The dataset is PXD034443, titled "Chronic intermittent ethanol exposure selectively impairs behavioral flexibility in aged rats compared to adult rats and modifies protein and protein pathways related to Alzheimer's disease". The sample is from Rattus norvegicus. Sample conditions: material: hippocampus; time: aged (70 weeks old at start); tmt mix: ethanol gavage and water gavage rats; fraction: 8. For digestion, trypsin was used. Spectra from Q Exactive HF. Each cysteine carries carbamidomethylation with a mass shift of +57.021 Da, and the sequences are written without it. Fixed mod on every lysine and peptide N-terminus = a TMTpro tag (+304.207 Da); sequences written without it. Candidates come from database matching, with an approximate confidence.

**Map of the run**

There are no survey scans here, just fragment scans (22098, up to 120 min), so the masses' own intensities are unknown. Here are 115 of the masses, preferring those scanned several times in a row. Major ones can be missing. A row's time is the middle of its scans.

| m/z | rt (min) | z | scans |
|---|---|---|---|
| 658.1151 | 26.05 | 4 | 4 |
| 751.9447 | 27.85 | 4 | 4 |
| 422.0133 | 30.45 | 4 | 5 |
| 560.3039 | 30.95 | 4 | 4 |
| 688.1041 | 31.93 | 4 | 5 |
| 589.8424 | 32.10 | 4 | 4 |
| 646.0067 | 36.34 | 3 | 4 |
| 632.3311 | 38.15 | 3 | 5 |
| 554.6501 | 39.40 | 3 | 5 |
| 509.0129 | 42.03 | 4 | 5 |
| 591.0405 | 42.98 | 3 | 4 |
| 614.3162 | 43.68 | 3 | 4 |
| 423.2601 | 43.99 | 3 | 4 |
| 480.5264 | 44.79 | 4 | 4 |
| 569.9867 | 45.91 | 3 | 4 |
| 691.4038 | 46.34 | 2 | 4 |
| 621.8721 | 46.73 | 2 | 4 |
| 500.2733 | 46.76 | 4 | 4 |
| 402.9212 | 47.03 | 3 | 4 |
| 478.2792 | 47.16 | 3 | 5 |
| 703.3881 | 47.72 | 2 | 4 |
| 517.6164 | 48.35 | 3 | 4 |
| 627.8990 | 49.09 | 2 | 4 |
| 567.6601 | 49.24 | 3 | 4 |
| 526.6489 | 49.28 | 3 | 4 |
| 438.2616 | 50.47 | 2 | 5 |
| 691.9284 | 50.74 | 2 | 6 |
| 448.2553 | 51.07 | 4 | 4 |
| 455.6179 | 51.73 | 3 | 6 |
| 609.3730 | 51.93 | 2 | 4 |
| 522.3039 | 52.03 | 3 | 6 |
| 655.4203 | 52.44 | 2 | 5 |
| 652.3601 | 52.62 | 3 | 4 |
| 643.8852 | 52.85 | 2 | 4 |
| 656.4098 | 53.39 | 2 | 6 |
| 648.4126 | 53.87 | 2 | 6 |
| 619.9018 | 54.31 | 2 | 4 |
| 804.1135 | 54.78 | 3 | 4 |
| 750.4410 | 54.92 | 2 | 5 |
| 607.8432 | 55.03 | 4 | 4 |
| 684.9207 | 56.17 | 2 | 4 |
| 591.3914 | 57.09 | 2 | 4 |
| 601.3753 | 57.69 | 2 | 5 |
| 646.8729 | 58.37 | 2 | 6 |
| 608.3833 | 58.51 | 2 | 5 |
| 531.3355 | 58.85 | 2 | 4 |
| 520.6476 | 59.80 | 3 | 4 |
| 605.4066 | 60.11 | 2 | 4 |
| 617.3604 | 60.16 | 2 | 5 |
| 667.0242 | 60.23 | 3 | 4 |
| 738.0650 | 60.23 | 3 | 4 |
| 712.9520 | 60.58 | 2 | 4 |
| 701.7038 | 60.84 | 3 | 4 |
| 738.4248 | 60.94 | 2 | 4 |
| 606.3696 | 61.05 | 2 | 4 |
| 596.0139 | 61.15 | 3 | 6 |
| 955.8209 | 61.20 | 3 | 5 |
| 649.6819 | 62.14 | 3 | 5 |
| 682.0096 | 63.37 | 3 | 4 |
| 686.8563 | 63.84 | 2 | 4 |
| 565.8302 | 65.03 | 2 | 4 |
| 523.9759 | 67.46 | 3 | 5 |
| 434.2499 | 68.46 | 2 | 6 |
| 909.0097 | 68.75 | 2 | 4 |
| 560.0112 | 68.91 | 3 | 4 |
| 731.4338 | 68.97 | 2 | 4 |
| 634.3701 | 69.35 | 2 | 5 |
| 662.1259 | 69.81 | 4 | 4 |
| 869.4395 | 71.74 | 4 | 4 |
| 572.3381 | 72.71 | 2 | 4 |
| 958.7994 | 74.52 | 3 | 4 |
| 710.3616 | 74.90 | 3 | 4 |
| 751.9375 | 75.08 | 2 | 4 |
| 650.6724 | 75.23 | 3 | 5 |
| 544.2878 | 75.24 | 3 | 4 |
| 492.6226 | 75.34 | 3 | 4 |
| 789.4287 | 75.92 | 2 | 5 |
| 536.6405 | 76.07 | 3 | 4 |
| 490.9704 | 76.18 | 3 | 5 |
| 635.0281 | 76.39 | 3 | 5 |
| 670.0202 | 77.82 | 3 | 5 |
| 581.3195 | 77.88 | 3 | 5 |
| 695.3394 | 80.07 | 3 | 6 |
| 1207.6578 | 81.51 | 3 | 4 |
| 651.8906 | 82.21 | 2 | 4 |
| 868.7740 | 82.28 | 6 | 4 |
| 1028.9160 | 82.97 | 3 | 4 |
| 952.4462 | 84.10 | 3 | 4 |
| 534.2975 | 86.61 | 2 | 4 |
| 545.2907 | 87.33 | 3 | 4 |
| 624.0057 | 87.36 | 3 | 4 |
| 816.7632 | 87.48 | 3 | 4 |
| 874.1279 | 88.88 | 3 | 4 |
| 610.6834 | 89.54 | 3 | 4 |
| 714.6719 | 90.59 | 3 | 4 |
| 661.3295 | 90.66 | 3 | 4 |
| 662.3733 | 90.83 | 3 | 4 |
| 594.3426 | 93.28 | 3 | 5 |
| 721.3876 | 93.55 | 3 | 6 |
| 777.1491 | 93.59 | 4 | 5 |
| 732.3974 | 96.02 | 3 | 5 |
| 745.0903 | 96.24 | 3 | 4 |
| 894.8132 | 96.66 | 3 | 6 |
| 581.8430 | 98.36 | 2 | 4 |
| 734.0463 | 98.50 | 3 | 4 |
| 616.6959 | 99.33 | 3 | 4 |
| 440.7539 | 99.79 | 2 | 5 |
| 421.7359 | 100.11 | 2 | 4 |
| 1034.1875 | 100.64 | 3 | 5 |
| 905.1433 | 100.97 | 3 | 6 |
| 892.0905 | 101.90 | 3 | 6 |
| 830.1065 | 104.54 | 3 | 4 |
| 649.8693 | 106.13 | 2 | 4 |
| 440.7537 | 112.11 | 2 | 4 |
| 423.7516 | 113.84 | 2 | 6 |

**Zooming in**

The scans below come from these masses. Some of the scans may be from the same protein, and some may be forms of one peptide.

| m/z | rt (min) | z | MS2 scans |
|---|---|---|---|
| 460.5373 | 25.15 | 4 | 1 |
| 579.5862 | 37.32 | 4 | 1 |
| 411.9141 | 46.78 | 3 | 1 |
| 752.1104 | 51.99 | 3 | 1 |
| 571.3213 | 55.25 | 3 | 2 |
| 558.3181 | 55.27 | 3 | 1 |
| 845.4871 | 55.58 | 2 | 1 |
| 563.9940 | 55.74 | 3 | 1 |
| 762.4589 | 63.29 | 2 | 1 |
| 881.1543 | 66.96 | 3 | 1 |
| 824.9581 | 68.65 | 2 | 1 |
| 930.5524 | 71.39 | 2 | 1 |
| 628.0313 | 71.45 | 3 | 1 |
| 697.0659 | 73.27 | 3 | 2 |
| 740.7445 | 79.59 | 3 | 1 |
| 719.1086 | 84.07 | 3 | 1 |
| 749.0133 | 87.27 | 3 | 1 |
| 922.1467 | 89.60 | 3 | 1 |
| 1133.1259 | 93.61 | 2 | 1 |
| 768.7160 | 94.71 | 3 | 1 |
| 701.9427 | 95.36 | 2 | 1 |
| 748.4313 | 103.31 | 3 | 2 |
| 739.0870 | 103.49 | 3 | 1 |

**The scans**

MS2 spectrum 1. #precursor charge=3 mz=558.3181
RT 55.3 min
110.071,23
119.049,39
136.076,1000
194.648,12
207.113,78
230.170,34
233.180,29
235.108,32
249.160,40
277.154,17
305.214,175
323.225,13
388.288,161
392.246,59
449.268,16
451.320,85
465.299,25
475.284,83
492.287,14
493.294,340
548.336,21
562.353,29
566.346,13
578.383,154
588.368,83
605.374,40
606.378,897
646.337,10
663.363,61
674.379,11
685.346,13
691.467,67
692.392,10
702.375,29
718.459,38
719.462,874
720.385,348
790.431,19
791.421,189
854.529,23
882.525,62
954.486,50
Peak identities:
  451.320 y1
  566.346 y2
  663.363 y3
  720.385 y4
  791.421 y5
  954.486 y6
  392.246 b1
  493.294 b2
  606.378 b3
  719.462 b4
  882.525 b5
  548.336 y2-H2O
  646.337 y3-NH3
  702.375 y4-H2O
  475.284 b2-H2O
  588.368 b3-H2O
  465.299 a2
  578.383 a3
  691.467 a4
  854.529 a5
  207.113 internal YA-CO
  235.108 internal YA
  249.160 internal LY-CO
  277.154 internal LY
  136.076 imm Y
  305.214 tag ion
Peptide call: STILYAGN(-nh3)DK
Assignment confidence: medium, 75%

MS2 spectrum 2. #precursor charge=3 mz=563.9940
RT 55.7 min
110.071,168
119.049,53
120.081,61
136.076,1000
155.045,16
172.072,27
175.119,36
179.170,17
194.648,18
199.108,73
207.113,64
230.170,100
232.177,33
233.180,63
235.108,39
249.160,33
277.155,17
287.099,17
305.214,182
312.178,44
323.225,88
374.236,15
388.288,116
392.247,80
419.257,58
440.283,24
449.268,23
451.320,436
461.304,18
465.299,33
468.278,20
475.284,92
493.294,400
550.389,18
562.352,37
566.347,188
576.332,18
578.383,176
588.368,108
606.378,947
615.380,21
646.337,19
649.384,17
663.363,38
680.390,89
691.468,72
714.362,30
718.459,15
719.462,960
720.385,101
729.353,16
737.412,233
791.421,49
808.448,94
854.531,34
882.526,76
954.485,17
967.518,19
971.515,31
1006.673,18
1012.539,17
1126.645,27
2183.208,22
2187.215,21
Peak identities:
  451.320 y1
  566.347 y2
  680.390 y3
  737.412 y4
  808.448 y5
  971.515 y6
  392.247 b1
  493.294 b2
  606.378 b3
  719.462 b4
  882.526 b5
  663.363 y3-NH3
  720.385 y4-NH3
  791.421 y5-NH3
  954.485 y6-NH3
  475.284 b2-H2O
  588.368 b3-H2O
  465.299 a2
  578.383 a3
  691.468 a4
  854.531 a5
  172.072 internal GN
  207.113 internal YA-CO
  235.108 internal YA
  249.160 internal LY-CO
  277.155 internal LY
  287.099 internal GND
  136.076 imm Y
  305.214 tag ion
Peptide call: STILYAGNDK
Assignment confidence: high, 99%

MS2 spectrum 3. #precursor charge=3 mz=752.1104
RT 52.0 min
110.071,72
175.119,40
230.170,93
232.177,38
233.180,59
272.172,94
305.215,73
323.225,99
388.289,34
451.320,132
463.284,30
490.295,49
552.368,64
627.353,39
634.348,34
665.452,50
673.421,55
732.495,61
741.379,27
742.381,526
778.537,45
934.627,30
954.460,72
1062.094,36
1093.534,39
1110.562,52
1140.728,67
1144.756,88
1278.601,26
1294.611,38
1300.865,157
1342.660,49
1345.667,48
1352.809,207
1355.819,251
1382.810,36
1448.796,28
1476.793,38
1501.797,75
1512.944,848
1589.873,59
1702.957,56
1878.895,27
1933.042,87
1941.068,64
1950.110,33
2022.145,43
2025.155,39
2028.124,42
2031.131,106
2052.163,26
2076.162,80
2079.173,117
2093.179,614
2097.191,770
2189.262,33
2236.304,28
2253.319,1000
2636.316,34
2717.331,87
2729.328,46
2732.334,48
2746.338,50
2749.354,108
Peak identities:
  451.320 y1
  552.368 y2
  665.452 y3
  778.537 y4
  934.627 y6
  1144.756 y8
  1300.865 y9
  1512.944 y11
  490.295 b2
  627.353 b3
  742.381 b4
  954.460 b6
  1110.562 b7
  1476.793 b11
  1589.873 b12
  1702.957 b13
  1093.534 b7-NH3
  1448.796 a11
  110.071 imm H
  305.215 tag ion
Peptide call: GQHDPDRPIGVLLTK
Assignment confidence: high, 99%

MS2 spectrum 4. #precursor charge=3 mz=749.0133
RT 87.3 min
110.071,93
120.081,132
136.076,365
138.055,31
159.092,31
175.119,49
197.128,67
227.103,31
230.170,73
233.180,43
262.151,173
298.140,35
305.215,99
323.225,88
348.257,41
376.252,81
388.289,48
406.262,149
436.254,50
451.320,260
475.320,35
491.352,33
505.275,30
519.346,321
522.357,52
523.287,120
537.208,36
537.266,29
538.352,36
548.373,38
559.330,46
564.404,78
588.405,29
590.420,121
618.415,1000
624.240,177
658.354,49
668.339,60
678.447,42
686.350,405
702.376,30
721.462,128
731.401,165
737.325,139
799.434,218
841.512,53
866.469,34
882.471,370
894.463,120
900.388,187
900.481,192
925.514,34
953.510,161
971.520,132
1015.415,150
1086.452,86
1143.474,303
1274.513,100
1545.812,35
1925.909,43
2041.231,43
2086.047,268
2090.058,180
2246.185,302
Peak identities:
  175.119 y1
  262.151 y2
  537.208 y4
  624.240 y5
  737.325 y6
  900.388 y7
  1015.415 y8
  1086.452 y9
  1143.474 y10
  1274.513 y11
  436.254 b1
  523.287 b2
  686.350 b3
  799.434 b4
  900.481 b5
  971.520 b6
  505.275 b2-H2O
  668.339 b3-H2O
  882.471 b5-H2O
  953.510 b6-H2O
  658.354 a3
  136.076 imm Y
  305.215 tag ion
Peptide call: MSYLTAMGADYLSCDSR
Assignment confidence: high, 99%

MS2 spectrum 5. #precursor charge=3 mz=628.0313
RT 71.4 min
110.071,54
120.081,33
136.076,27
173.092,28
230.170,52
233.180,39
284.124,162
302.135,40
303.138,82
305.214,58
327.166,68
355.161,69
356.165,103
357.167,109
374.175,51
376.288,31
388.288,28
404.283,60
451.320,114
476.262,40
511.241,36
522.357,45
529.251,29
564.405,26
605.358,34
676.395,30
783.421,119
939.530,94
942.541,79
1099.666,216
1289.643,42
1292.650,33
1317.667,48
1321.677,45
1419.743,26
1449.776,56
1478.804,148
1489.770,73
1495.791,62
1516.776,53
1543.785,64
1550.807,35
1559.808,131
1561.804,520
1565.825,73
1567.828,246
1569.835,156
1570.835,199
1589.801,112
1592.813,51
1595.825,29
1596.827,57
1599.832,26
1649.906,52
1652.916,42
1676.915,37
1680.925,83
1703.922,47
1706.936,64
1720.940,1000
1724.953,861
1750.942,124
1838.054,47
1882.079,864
Peak identities: no assignments
Peptide call: none found

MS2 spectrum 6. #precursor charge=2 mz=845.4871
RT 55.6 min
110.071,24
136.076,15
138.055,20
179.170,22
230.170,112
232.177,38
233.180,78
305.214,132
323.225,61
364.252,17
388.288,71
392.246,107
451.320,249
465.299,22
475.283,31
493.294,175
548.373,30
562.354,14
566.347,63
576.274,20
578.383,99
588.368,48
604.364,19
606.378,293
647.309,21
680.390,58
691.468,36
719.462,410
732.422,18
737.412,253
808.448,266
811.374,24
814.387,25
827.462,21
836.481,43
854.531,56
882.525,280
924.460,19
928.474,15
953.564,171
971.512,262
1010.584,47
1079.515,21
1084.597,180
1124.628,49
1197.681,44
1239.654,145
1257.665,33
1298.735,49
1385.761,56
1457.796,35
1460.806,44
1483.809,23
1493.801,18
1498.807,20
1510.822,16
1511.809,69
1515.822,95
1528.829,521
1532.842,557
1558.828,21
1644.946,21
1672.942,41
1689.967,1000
Same neutral mass as scan 2, in a different charge state and at about the same time. Recurring here: that scan's b4, b5, y1, y2, y3, y4, y5 and y6.
Peak identities:
  451.320 y1
  566.347 y2
  680.390 y3
  737.412 y4
  808.448 y5
  971.512 y6
  1084.597 y7
  1197.681 y8
  1298.735 y9
  392.246 b1
  493.294 b2
  606.378 b3
  719.462 b4
  882.525 b5
  953.564 b6
  1010.584 b7
  1124.628 b8
  1239.654 b9
  475.283 b2-H2O
  588.368 b3-H2O
  364.252 a1
  465.299 a2
  578.383 a3
  691.468 a4
  854.531 a5
  836.481 precursor-H2O(2+)
  1689.967 precursor
  136.076 imm Y
  305.214 tag ion
Peptide call: STILYAGNDK
Assignment confidence: high, 99%

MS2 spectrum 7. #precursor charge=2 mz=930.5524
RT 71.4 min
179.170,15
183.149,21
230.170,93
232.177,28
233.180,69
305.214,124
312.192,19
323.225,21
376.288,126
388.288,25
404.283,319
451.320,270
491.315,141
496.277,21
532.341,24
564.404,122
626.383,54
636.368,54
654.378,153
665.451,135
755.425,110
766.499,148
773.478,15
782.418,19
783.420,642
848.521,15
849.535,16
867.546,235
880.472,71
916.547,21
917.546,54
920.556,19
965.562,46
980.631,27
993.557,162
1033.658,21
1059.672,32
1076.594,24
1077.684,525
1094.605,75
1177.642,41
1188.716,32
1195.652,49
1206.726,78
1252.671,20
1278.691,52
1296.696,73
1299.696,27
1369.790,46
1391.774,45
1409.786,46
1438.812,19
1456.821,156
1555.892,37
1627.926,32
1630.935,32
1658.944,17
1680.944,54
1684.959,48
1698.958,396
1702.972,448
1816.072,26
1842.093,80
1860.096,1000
Peak identities:
  451.320 y1
  564.404 y2
  665.451 y3
  766.499 y4
  867.546 y5
  980.631 y6
  1077.684 y7
  1206.726 y8
  1369.790 y9
  1456.821 y10
  404.283 b1
  491.315 b2
  654.378 b3
  783.420 b4
  880.472 b5
  993.557 b6
  1094.605 b7
  1195.652 b8
  1296.696 b9
  1409.786 b10
  849.535 y5-H2O
  1059.672 y7-H2O
  1188.716 y8-H2O
  1438.812 y10-H2O
  636.368 b3-H2O
  1076.594 b7-H2O
  1177.642 b8-H2O
  1278.691 b9-H2O
  1391.774 b10-H2O
  376.288 a1
  626.383 a3
  755.425 a4
  965.562 a6
  1860.096 precursor
  312.192 internal PIT
  305.214 tag ion
Peptide call: VSYEPITTTLK
Assignment confidence: high, 99%

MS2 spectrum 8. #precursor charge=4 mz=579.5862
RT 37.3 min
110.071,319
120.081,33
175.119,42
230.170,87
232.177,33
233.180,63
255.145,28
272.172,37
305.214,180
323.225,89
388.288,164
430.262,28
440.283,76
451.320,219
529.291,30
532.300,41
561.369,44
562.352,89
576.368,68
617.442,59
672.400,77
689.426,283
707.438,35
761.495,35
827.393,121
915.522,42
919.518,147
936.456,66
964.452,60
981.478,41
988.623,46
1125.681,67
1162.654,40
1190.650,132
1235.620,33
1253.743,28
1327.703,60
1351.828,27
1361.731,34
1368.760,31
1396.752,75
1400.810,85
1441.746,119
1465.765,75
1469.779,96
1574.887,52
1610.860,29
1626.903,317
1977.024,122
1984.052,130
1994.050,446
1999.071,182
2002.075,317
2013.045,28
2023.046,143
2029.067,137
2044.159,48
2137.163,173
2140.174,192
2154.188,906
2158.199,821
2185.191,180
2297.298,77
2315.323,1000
Peak identities:
  175.119 y1
  272.172 y2
  761.495 y4
  988.623 y6
  1125.681 y7
  1253.743 y8
  1400.810 y9
  1626.903 y11
  689.426 b3
  915.522 b5
  1190.650 b7
  1327.703 b8
  1441.746 b9
  2044.159 b12
  255.145 y2-NH3
  672.400 b3-NH3
  1162.654 a7
  2315.323 precursor
  110.071 imm H
  120.081 imm F
  305.214 tag ion
Peptide call: LRDPEFQHNIGKPR
Assignment confidence: high, 99%

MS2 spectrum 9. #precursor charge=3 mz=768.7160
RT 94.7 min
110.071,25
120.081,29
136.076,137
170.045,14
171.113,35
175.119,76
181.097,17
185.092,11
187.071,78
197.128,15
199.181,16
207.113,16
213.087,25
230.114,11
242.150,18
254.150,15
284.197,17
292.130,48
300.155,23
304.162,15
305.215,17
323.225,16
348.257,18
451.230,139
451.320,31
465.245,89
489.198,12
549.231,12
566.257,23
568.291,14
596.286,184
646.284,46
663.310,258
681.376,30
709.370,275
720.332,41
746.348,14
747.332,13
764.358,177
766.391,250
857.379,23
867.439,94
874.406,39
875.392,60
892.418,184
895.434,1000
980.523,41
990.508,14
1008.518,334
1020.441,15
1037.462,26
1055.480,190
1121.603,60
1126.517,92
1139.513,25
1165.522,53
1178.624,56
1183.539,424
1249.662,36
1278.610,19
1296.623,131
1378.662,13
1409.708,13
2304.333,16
Peak identities:
  175.119 y1
  304.162 y2
  451.230 y3
  566.257 y4
  663.310 y5
  764.358 y6
  892.418 y7
  1055.480 y8
  1126.517 y9
  1183.539 y10
  1296.623 y11
  1409.708 y12
  465.245 b1
  596.286 b2
  709.370 b3
  766.391 b4
  895.434 b5
  1008.518 b6
  1121.603 b7
  1178.624 b8
  1249.662 b9
  549.231 y4-NH3
  646.284 y5-NH3
  746.348 y6-H2O
  747.332 y6-NH3
  874.406 y7-H2O
  875.392 y7-NH3
  1037.462 y8-H2O
  1165.522 y10-H2O
  1278.610 y11-H2O
  990.508 b6-H2O
  568.291 a2
  681.376 a3
  867.439 a5
  980.523 a6
  171.113 internal LG
  185.092 internal PD-CO
  187.071 internal GE
  213.087 internal PD
  230.114 internal QT
  242.150 internal LGA
  284.197 internal ILG
  292.130 internal YQ
  300.155 internal LGE
  489.198 internal PDFE
  120.081 imm F
  136.076 imm Y
  305.215 tag ion
Peptide call: CMLGEILGAYQTPDFER
Assignment confidence: high, 99%

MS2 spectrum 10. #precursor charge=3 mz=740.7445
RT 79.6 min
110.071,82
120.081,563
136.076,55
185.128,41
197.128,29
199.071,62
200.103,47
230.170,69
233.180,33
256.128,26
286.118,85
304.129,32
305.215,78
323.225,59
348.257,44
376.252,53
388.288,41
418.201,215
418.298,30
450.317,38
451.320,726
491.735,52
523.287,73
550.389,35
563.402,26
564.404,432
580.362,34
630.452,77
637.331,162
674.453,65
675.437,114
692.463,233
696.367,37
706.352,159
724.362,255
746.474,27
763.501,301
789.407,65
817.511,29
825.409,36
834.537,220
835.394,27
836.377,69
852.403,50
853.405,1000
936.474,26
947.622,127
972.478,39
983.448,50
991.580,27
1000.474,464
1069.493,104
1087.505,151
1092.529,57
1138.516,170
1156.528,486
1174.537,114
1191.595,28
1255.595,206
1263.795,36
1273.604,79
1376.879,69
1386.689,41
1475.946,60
Peak identities:
  451.320 y1
  564.404 y2
  692.463 y3
  763.501 y4
  834.537 y5
  947.622 y6
  376.252 b1
  523.287 b2
  637.331 b3
  724.362 b4
  853.405 b5
  1000.474 b6
  1087.505 b7
  1174.537 b8
  1273.604 b9
  1386.689 b10
  674.453 y3-H2O
  675.437 y3-NH3
  746.474 y4-NH3
  817.511 y5-NH3
  706.352 b4-H2O
  789.407 b5-CH4SO
  835.394 b5-H2O
  836.377 b5-NH3
  936.474 b6-CH4SO
  983.448 b6-NH3
  1069.493 b7-H2O
  1156.528 b8-H2O
  1255.595 b9-H2O
  348.257 a1
  696.367 a4
  825.409 a5
  972.478 a6
  185.128 internal LA
  200.103 internal AQ
  120.081 imm F
  305.215 tag ion
Peptide call: AM(ox)NSEFSSVLAAQLK
Assignment confidence: high, 99%

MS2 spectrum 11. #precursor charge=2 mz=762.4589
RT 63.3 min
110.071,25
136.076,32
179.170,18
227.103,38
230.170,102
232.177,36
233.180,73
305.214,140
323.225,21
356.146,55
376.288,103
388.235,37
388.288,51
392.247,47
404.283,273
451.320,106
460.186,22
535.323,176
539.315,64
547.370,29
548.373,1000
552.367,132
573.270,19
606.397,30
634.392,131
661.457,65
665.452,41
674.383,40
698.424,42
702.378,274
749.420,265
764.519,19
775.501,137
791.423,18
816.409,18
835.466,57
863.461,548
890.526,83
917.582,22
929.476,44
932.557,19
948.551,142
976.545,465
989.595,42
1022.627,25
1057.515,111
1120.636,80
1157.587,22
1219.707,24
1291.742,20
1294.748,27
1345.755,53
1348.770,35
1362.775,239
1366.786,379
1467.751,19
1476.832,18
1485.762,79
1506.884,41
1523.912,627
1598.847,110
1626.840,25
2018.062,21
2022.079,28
Peak identities:
  451.320 y1
  548.373 y2
  661.457 y3
  775.501 y4
  890.526 y5
  989.595 y6
  1120.636 y7
  404.283 b1
  535.323 b2
  634.392 b3
  749.420 b4
  863.461 b5
  976.545 b6
  376.288 a1
  606.397 a3
  835.466 a5
  948.551 a6
  1523.912 precursor
  460.186 internal MVDN
  305.214 tag ion
Peptide call: VMVDNIPK
Assignment confidence: high, 99%

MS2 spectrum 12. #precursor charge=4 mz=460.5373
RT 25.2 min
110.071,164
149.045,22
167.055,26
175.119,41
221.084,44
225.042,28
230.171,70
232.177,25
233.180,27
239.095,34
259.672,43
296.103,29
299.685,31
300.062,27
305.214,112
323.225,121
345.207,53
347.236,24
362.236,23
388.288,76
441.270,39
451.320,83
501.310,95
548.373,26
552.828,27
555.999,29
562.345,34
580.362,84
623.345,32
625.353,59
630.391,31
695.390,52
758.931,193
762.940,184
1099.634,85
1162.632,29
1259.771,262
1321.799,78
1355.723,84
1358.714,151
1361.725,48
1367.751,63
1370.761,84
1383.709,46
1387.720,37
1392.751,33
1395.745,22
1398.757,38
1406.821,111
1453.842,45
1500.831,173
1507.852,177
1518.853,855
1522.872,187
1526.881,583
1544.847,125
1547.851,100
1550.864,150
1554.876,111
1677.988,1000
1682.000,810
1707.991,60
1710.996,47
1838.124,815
Peak identities:
  451.320 y1
  580.362 y2
  695.390 y3
  1321.799 y6
  441.270 y6(3+)
  362.236 b1
  259.672 b2(2+)
  1259.771 b6
  630.391 b6(2+)
  501.310 b2-NH3
  299.685 b3-NH3(2+)
  305.214 tag ion
Peptide call: GRPPKDEK
Assignment confidence: fairly high, 90%

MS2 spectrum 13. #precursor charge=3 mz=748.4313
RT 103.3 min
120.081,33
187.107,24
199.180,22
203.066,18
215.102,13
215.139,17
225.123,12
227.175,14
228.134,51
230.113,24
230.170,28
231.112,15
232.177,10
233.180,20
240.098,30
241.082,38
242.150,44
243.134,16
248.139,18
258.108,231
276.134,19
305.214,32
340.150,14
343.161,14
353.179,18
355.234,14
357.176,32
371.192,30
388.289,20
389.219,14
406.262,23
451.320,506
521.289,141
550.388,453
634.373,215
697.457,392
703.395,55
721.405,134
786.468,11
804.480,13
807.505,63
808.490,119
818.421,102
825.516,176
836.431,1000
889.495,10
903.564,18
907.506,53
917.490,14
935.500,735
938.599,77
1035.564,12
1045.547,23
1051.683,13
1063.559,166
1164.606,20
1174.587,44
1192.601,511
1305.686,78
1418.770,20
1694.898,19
Peak identities:
  451.320 y1
  550.388 y2
  697.457 y3
  825.516 y4
  938.599 y5
  1051.683 y6
  406.262 b1
  521.289 b2
  634.373 b3
  721.405 b4
  836.431 b5
  935.500 b6
  1063.559 b7
  1192.601 b8
  1305.686 b9
  1418.770 b10
  807.505 y4-H2O
  808.490 y4-NH3
  703.395 b4-H2O
  818.421 b5-H2O
  917.490 b6-H2O
  1045.547 b7-H2O
  1174.587 b8-H2O
  907.506 a6
  1035.564 a7
  1164.606 a8
  187.107 internal DV-CO
  199.180 internal LL-CO
  203.066 internal SD
  215.102 internal DV
  215.139 internal EL-CO
  225.123 internal EL-H2O
  227.175 internal LL
  228.134 internal VQ
  230.113 internal QE-CO
  240.098 internal QE-H2O
  242.150 internal LQ
  243.134 internal EL
  248.139 internal QF-CO
  258.108 internal QE
  276.134 internal QF
  343.161 internal DVQ
  355.234 internal LLQ
  357.176 internal VQE
  371.192 internal QEL
  389.219 internal LQF
  120.081 imm F
  305.214 tag ion
Peptide call: TDLSDVQELLQFVK
Assignment confidence: high, 99%

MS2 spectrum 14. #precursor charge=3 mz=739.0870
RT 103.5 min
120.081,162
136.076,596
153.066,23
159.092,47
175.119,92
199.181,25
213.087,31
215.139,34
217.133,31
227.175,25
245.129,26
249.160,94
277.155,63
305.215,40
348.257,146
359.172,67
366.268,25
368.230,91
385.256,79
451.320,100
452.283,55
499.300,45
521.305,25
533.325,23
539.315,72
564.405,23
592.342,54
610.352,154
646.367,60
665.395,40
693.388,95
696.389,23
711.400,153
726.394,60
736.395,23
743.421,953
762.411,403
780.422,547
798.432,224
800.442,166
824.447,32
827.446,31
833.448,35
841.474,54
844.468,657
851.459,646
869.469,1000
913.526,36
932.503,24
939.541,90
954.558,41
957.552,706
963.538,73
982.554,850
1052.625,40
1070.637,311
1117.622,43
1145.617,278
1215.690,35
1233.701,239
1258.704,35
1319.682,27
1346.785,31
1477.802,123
Peak identities:
  175.119 y1
  385.256 y3
  499.300 y4
  646.367 y5
  743.421 y6
  844.468 y7
  957.552 y8
  1070.637 y9
  1233.701 y10
  1346.785 y11
  452.283 b1
  539.315 b2
  610.352 b3
  711.400 b4
  798.432 b5
  869.469 b6
  982.554 b7
  1145.617 b8
  1258.704 b9
  368.230 y3-NH3
  726.394 y6-NH3
  827.446 y7-NH3
  939.541 y8-H2O
  1052.625 y9-H2O
  1215.690 y10-H2O
  521.305 b2-H2O
  592.342 b3-H2O
  693.388 b4-H2O
  780.422 b5-H2O
  851.459 b6-H2O
  841.474 a6
  954.558 a7
  1117.622 a8
  199.181 internal IL-CO
  215.139 internal LT
  217.133 internal PF-CO
  227.175 internal IL
  245.129 internal PF
  249.160 internal LY-CO
  277.155 internal LY
  359.172 internal PFN
  120.081 imm F
  136.076 imm Y
  305.215 tag ion
Peptide call: FSATSALYILTPFNPIR
Assignment confidence: medium, 70%
Alternative assignments: FSATSALYILTPFNPLR (very low, 30%)
These differ only by I and L, which have the same mass.

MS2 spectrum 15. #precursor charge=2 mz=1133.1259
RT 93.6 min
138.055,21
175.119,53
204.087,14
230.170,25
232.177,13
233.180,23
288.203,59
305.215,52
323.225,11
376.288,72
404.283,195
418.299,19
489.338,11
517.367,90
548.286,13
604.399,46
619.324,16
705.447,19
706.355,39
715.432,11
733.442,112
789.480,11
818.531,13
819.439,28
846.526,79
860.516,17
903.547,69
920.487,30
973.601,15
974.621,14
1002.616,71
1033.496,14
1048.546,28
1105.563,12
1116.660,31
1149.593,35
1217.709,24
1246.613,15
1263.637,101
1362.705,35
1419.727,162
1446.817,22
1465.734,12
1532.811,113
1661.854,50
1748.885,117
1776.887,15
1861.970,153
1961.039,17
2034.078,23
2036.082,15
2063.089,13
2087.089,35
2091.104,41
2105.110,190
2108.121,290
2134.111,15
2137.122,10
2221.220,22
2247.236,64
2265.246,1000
Peak identities:
  175.119 y1
  288.203 y2
  548.286 y4
  619.324 y5
  706.355 y6
  819.439 y7
  920.487 y8
  1048.546 y9
  1149.593 y10
  1263.637 y11
  1362.705 y12
  1419.727 y13
  1532.811 y14
  1661.854 y15
  1748.885 y16
  1861.970 y17
  404.283 b1
  517.367 b2
  604.399 b3
  733.442 b4
  846.526 b5
  903.547 b6
  1002.616 b7
  1116.660 b8
  1217.709 b9
  1446.817 b11
  1246.613 y11-NH3
  715.432 b4-H2O
  1961.039 b16-NH3
  376.288 a1
  705.447 a4
  818.531 a5
  974.621 a7
  2265.246 precursor
  305.215 tag ion
Peptide call: VLSELGVNTQTLSAMEIR
Assignment confidence: high, 99%

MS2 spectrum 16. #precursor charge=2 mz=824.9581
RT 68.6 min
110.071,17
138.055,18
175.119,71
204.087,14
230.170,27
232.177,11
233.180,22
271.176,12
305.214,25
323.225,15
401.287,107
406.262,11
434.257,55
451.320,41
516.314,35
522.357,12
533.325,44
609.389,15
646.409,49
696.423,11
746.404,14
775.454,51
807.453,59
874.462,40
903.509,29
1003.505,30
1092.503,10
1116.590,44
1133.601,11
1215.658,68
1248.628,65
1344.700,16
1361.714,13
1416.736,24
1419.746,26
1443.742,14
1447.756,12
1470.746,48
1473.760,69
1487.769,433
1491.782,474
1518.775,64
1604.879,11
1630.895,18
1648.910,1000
Peak identities:
  175.119 y1
  401.287 y3
  516.314 y4
  746.404 y6
  874.462 y7
  1003.505 y8
  1116.590 y9
  1215.658 y10
  434.257 b1
  533.325 b2
  646.409 b3
  775.454 b4
  903.509 b5
  1133.601 b7
  1248.628 b8
  1361.714 b9
  271.176 y2-NH3
  406.262 a1
  1648.910 precursor
  305.214 tag ion
Peptide call: EVIEQTEDIIR
Assignment confidence: high, 99%

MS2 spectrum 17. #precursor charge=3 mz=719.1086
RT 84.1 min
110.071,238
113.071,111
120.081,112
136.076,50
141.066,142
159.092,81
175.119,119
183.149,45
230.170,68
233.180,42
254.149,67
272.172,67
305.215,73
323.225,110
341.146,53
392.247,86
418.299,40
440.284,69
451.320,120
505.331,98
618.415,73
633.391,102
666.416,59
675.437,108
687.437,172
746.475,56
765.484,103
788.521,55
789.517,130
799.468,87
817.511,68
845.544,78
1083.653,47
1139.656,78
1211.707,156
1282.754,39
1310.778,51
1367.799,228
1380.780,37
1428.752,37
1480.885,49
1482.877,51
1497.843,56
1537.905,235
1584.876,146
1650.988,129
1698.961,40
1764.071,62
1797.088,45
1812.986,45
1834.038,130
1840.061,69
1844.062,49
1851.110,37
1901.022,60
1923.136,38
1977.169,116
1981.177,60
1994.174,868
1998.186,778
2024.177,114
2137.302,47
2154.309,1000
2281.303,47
Peak identities: no assignments
Peptide call: no reliable match

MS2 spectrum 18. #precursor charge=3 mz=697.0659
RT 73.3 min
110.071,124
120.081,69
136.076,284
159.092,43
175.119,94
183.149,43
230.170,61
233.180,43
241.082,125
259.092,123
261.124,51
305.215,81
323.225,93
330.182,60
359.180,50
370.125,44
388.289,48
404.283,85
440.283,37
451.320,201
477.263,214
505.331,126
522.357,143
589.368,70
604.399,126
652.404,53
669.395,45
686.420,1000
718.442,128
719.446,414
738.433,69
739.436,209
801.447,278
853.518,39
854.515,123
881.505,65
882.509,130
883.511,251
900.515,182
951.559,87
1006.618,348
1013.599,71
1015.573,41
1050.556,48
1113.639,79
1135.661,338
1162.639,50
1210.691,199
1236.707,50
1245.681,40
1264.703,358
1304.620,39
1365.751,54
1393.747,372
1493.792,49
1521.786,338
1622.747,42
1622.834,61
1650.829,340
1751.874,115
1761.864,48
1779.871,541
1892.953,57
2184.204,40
Peak identities:
  451.320 y1
  522.357 y2
  738.433 y4
  404.283 b1
  505.331 b2
  604.399 b3
  718.442 b4
  881.505 b5
  136.076 imm Y
  305.215 tag ion
Peptide call: VTVNYPPYISEAK
Assignment confidence: fairly high, 90%

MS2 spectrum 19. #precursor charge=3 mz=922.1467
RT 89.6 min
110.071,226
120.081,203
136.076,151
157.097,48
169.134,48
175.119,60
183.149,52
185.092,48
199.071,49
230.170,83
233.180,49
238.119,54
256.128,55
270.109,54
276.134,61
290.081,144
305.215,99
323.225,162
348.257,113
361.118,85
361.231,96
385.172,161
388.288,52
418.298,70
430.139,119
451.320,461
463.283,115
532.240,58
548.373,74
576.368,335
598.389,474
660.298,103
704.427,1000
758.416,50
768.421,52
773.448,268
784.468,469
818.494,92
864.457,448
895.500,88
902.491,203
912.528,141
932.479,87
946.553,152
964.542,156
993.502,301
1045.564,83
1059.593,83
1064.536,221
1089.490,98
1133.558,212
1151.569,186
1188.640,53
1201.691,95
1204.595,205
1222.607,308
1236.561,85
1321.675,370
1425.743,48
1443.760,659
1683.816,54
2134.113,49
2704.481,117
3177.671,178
Peak identities:
  451.320 y1
  598.389 y2
  784.468 y3
  912.528 y4
  1059.593 y5
  1188.640 y6
  1443.760 y9
  463.283 b2
  576.368 b3
  704.427 b4
  864.457 b5
  993.502 b6
  1064.536 b7
  1151.569 b8
  1222.607 b9
  1321.675 b10
  895.500 y4-NH3
  1425.743 y9-H2O
  1133.558 b8-H2O
  1204.595 b9-H2O
  548.373 a3
  157.097 internal PS-CO
  185.092 internal PS
  238.119 internal PSA-H2O
  256.128 internal PSA
  276.134 internal FQ
  290.081 internal CE
  361.118 internal CEA
  385.172 internal PSAE
  532.240 internal PSAEF
  660.298 internal PSAEFQ
  120.081 imm F
  305.215 tag ion
Peptide call: GTLQCEASAVPSAEFQWFK
Assignment confidence: high, 99%

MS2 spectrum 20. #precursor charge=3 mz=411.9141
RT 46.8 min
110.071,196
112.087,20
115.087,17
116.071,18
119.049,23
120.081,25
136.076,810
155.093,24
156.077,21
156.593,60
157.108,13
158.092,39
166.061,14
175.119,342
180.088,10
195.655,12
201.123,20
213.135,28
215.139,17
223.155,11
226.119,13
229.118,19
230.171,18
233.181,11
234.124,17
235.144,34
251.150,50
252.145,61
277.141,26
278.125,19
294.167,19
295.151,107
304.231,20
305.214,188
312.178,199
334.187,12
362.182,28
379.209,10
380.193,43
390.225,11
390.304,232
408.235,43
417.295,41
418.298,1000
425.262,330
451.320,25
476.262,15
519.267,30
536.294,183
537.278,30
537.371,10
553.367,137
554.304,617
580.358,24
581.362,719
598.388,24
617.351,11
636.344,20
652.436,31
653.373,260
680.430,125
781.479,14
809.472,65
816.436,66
Peak identities:
  175.119 y1
  312.178 y2
  156.593 y2(2+)
  425.262 y3
  213.135 y3(2+)
  554.304 y4
  653.373 y5
  816.436 y6
  418.298 b1
  581.362 b2
  680.430 b3
  809.472 b4
  157.108 y1-H2O
  158.092 y1-NH3
  294.167 y2-H2O
  295.151 y2-NH3
  408.235 y3-NH3
  536.294 y4-H2O
  537.278 y4-NH3
  636.344 y5-NH3
  390.304 a1
  553.367 a2
  652.436 a3
  781.479 a4
  201.123 internal VE-CO
  223.155 internal LH-CO
  229.118 internal VE
  251.150 internal LH
  362.182 internal ELH-H2O
  380.193 internal ELH
  110.071 imm H
  112.087 imm R-NH3
  136.076 imm Y
  305.214 tag ion
Peptide call: LYVELHR
Assignment confidence: high, 99%

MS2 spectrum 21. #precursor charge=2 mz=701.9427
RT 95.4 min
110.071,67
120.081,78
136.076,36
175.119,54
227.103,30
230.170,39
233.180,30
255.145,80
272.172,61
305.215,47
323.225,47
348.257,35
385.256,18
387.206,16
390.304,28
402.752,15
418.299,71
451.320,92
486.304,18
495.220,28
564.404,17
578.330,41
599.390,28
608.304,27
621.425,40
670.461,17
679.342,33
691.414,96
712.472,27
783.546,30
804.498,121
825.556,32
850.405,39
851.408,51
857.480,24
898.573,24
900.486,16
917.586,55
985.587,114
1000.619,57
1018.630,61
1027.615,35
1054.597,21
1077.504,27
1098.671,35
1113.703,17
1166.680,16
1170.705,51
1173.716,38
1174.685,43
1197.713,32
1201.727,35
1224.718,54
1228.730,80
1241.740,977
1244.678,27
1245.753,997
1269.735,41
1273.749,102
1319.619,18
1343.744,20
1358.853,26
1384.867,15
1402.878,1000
Peak identities:
  175.119 y1
  272.172 y2
  385.256 y3
  486.304 y4
  599.390 y5
  712.472 y6
  825.556 y7
  985.587 y8
  418.299 b1
  578.330 b2
  691.414 b3
  804.498 b4
  917.586 b5
  1018.630 b6
  255.145 y2-NH3
  1000.619 b6-H2O
  1113.703 b7-H2O
  390.304 a1
  1402.878 precursor
  305.215 tag ion
Peptide call: LCLLLTLPR
Assignment confidence: high, 99%

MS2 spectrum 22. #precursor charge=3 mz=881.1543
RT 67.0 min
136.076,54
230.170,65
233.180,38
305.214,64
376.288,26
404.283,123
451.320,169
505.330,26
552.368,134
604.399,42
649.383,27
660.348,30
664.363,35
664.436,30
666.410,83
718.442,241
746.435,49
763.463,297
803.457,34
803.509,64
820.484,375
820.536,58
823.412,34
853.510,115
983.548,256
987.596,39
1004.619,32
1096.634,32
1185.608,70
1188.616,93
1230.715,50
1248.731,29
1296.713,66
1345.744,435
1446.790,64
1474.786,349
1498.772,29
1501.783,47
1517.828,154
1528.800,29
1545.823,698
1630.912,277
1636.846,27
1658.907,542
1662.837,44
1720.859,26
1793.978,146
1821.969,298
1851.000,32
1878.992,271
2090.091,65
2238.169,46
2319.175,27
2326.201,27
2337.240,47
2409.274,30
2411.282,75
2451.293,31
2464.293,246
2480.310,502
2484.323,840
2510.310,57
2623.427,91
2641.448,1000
Peak identities:
  451.320 y1
  552.368 y2
  666.410 y3
  763.463 y4
  820.484 y5
  983.548 y6
  1096.634 y7
  1296.713 y9
  2238.169 y17
  404.283 b1
  664.436 b3
  820.536 b4
  1004.619 b6
  1230.715 b8
  1345.744 b9
  1474.786 b10
  1545.823 b11
  1658.907 b12
  1821.969 b13
  1878.992 b14
  2090.091 b16
  649.383 y3-NH3
  746.435 y4-NH3
  803.457 y5-NH3
  803.509 b4-NH3
  987.596 b6-NH3
  1528.800 b11-NH3
  376.288 a1
  1446.790 a10
  1517.828 a11
  1630.912 a12
  1793.978 a13
  1851.000 a14
  2641.448 precursor
  136.076 imm Y
  305.214 tag ion
Peptide call: VFLRPSPEDEAIYGPNTK
Assignment confidence: high, 99%

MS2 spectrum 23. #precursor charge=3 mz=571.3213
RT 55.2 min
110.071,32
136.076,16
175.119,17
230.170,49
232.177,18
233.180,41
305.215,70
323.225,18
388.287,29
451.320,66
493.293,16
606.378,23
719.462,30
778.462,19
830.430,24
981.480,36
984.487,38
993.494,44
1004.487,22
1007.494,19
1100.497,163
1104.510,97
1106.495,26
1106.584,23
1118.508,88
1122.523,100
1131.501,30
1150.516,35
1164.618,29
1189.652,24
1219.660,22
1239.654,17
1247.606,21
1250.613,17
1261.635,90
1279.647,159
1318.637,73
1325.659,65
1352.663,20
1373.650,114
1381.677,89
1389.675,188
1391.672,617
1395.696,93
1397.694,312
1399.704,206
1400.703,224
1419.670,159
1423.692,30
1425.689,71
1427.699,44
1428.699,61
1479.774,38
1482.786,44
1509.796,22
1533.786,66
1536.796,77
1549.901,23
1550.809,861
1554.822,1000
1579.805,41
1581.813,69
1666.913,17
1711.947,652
Peak identities:
  451.320 y1
  830.430 y5
  993.494 y6
  1106.584 y7
  1219.660 y8
  493.293 b2
  606.378 b3
  719.462 b4
  1261.635 b9
  1711.947 precursor
  136.076 imm Y
  305.215 tag ion
Peptide call: STILYAGNDK + a sodium ion in place of a proton (+21.982 Da) (site open)
Assignment confidence: low, 40%

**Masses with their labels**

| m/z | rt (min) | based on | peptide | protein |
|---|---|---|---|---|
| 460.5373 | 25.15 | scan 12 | GRPPKDEK | Glyr1 |
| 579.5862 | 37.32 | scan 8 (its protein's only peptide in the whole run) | LRDPEFQHNIGKPR | Mdm1 (rests on one peptide) |
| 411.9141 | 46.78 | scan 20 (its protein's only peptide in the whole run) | LYVELHR | Ubxn1 (rests on one peptide) |
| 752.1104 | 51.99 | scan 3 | GQHDPDRPIGVLLTK | Tjp2 |
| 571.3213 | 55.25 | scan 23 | STILYAGNDK + a sodium ion in place of a proton (+21.982 Da) (site open) (only a guess) | Ntm (or a close relative), if the peptide is right |
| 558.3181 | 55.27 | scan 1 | STILYAGN(-nh3)DK (uncertain) | Ntm (or a close relative), if the peptide is right |
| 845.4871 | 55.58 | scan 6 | STILYAGNDK | Ntm (or a close relative) |
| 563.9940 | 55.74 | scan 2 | STILYAGNDK | Ntm (or a close relative) |
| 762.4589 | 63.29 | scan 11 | VMVDNIPK | a variant or close relative of Exoc6 |
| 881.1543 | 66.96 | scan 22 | VFLRPSPEDEAIYGPNTK | Tjp2 |
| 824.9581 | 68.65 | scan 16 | EVIEQTEDIIR | Exoc6 |
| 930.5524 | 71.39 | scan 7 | VSYEPITTTLK | Scn2a (or a close relative) |
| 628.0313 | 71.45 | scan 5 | unassigned | - |
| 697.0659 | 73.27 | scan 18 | VTVNYPPYISEAK | Ntm |
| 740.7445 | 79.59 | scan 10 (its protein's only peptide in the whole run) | AM(ox)NSEFSSVLAAQLK | Vamp7 (rests on one peptide) |
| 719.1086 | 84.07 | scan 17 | unassigned | - |
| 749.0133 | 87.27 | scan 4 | MSYLTAMGADYLSCDSR | Tjp2 |
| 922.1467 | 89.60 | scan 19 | GTLQCEASAVPSAEFQWFK | Ntm |
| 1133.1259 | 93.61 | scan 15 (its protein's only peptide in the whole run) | VLSELGVNTQTLSAMEIR | Iars2 (rests on one peptide) |
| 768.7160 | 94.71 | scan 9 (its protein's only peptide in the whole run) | CMLGEILGAYQTPDFER | Mprip (rests on one peptide) |
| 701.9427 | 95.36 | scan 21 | LCLLLTLPR | Wdr47 |
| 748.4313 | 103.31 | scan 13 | TDLSDVQELLQFVK | Poglut1 |
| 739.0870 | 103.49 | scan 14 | FSATSALYILTPFNPIR (I or L uncertain) | Scn2a (or a close relative) |

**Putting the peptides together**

- Scans 2, 6, 18 and 19: 3 peptides of Neurotrimin (Ntm, Q62718). These scans cover residues 72-81, 217-229 and 239-257 of its 344 residues. 1 of the peptides could also come from a close relative. Scans 1 and 23 may belong here too.
- Scans 3, 4 and 22: 3 peptides of Tight junction protein 2 (Tjp2, A0ABK0LFN1). These scans cover residues 346-360, 542-559 and 949-965 of its 1234 residues.
- Scans 7 and 14: 2 peptides of Sodium channel protein type 2 subunit alpha (Scn2a, P04775). These scans cover residues 103-119 and 1891-1901 of its 2005 residues. Each could also come from a close relative.
- Scans 11 and 16: 2 peptides of Exocyst complex component 6 (Exoc6, O54923) or of its close relatives.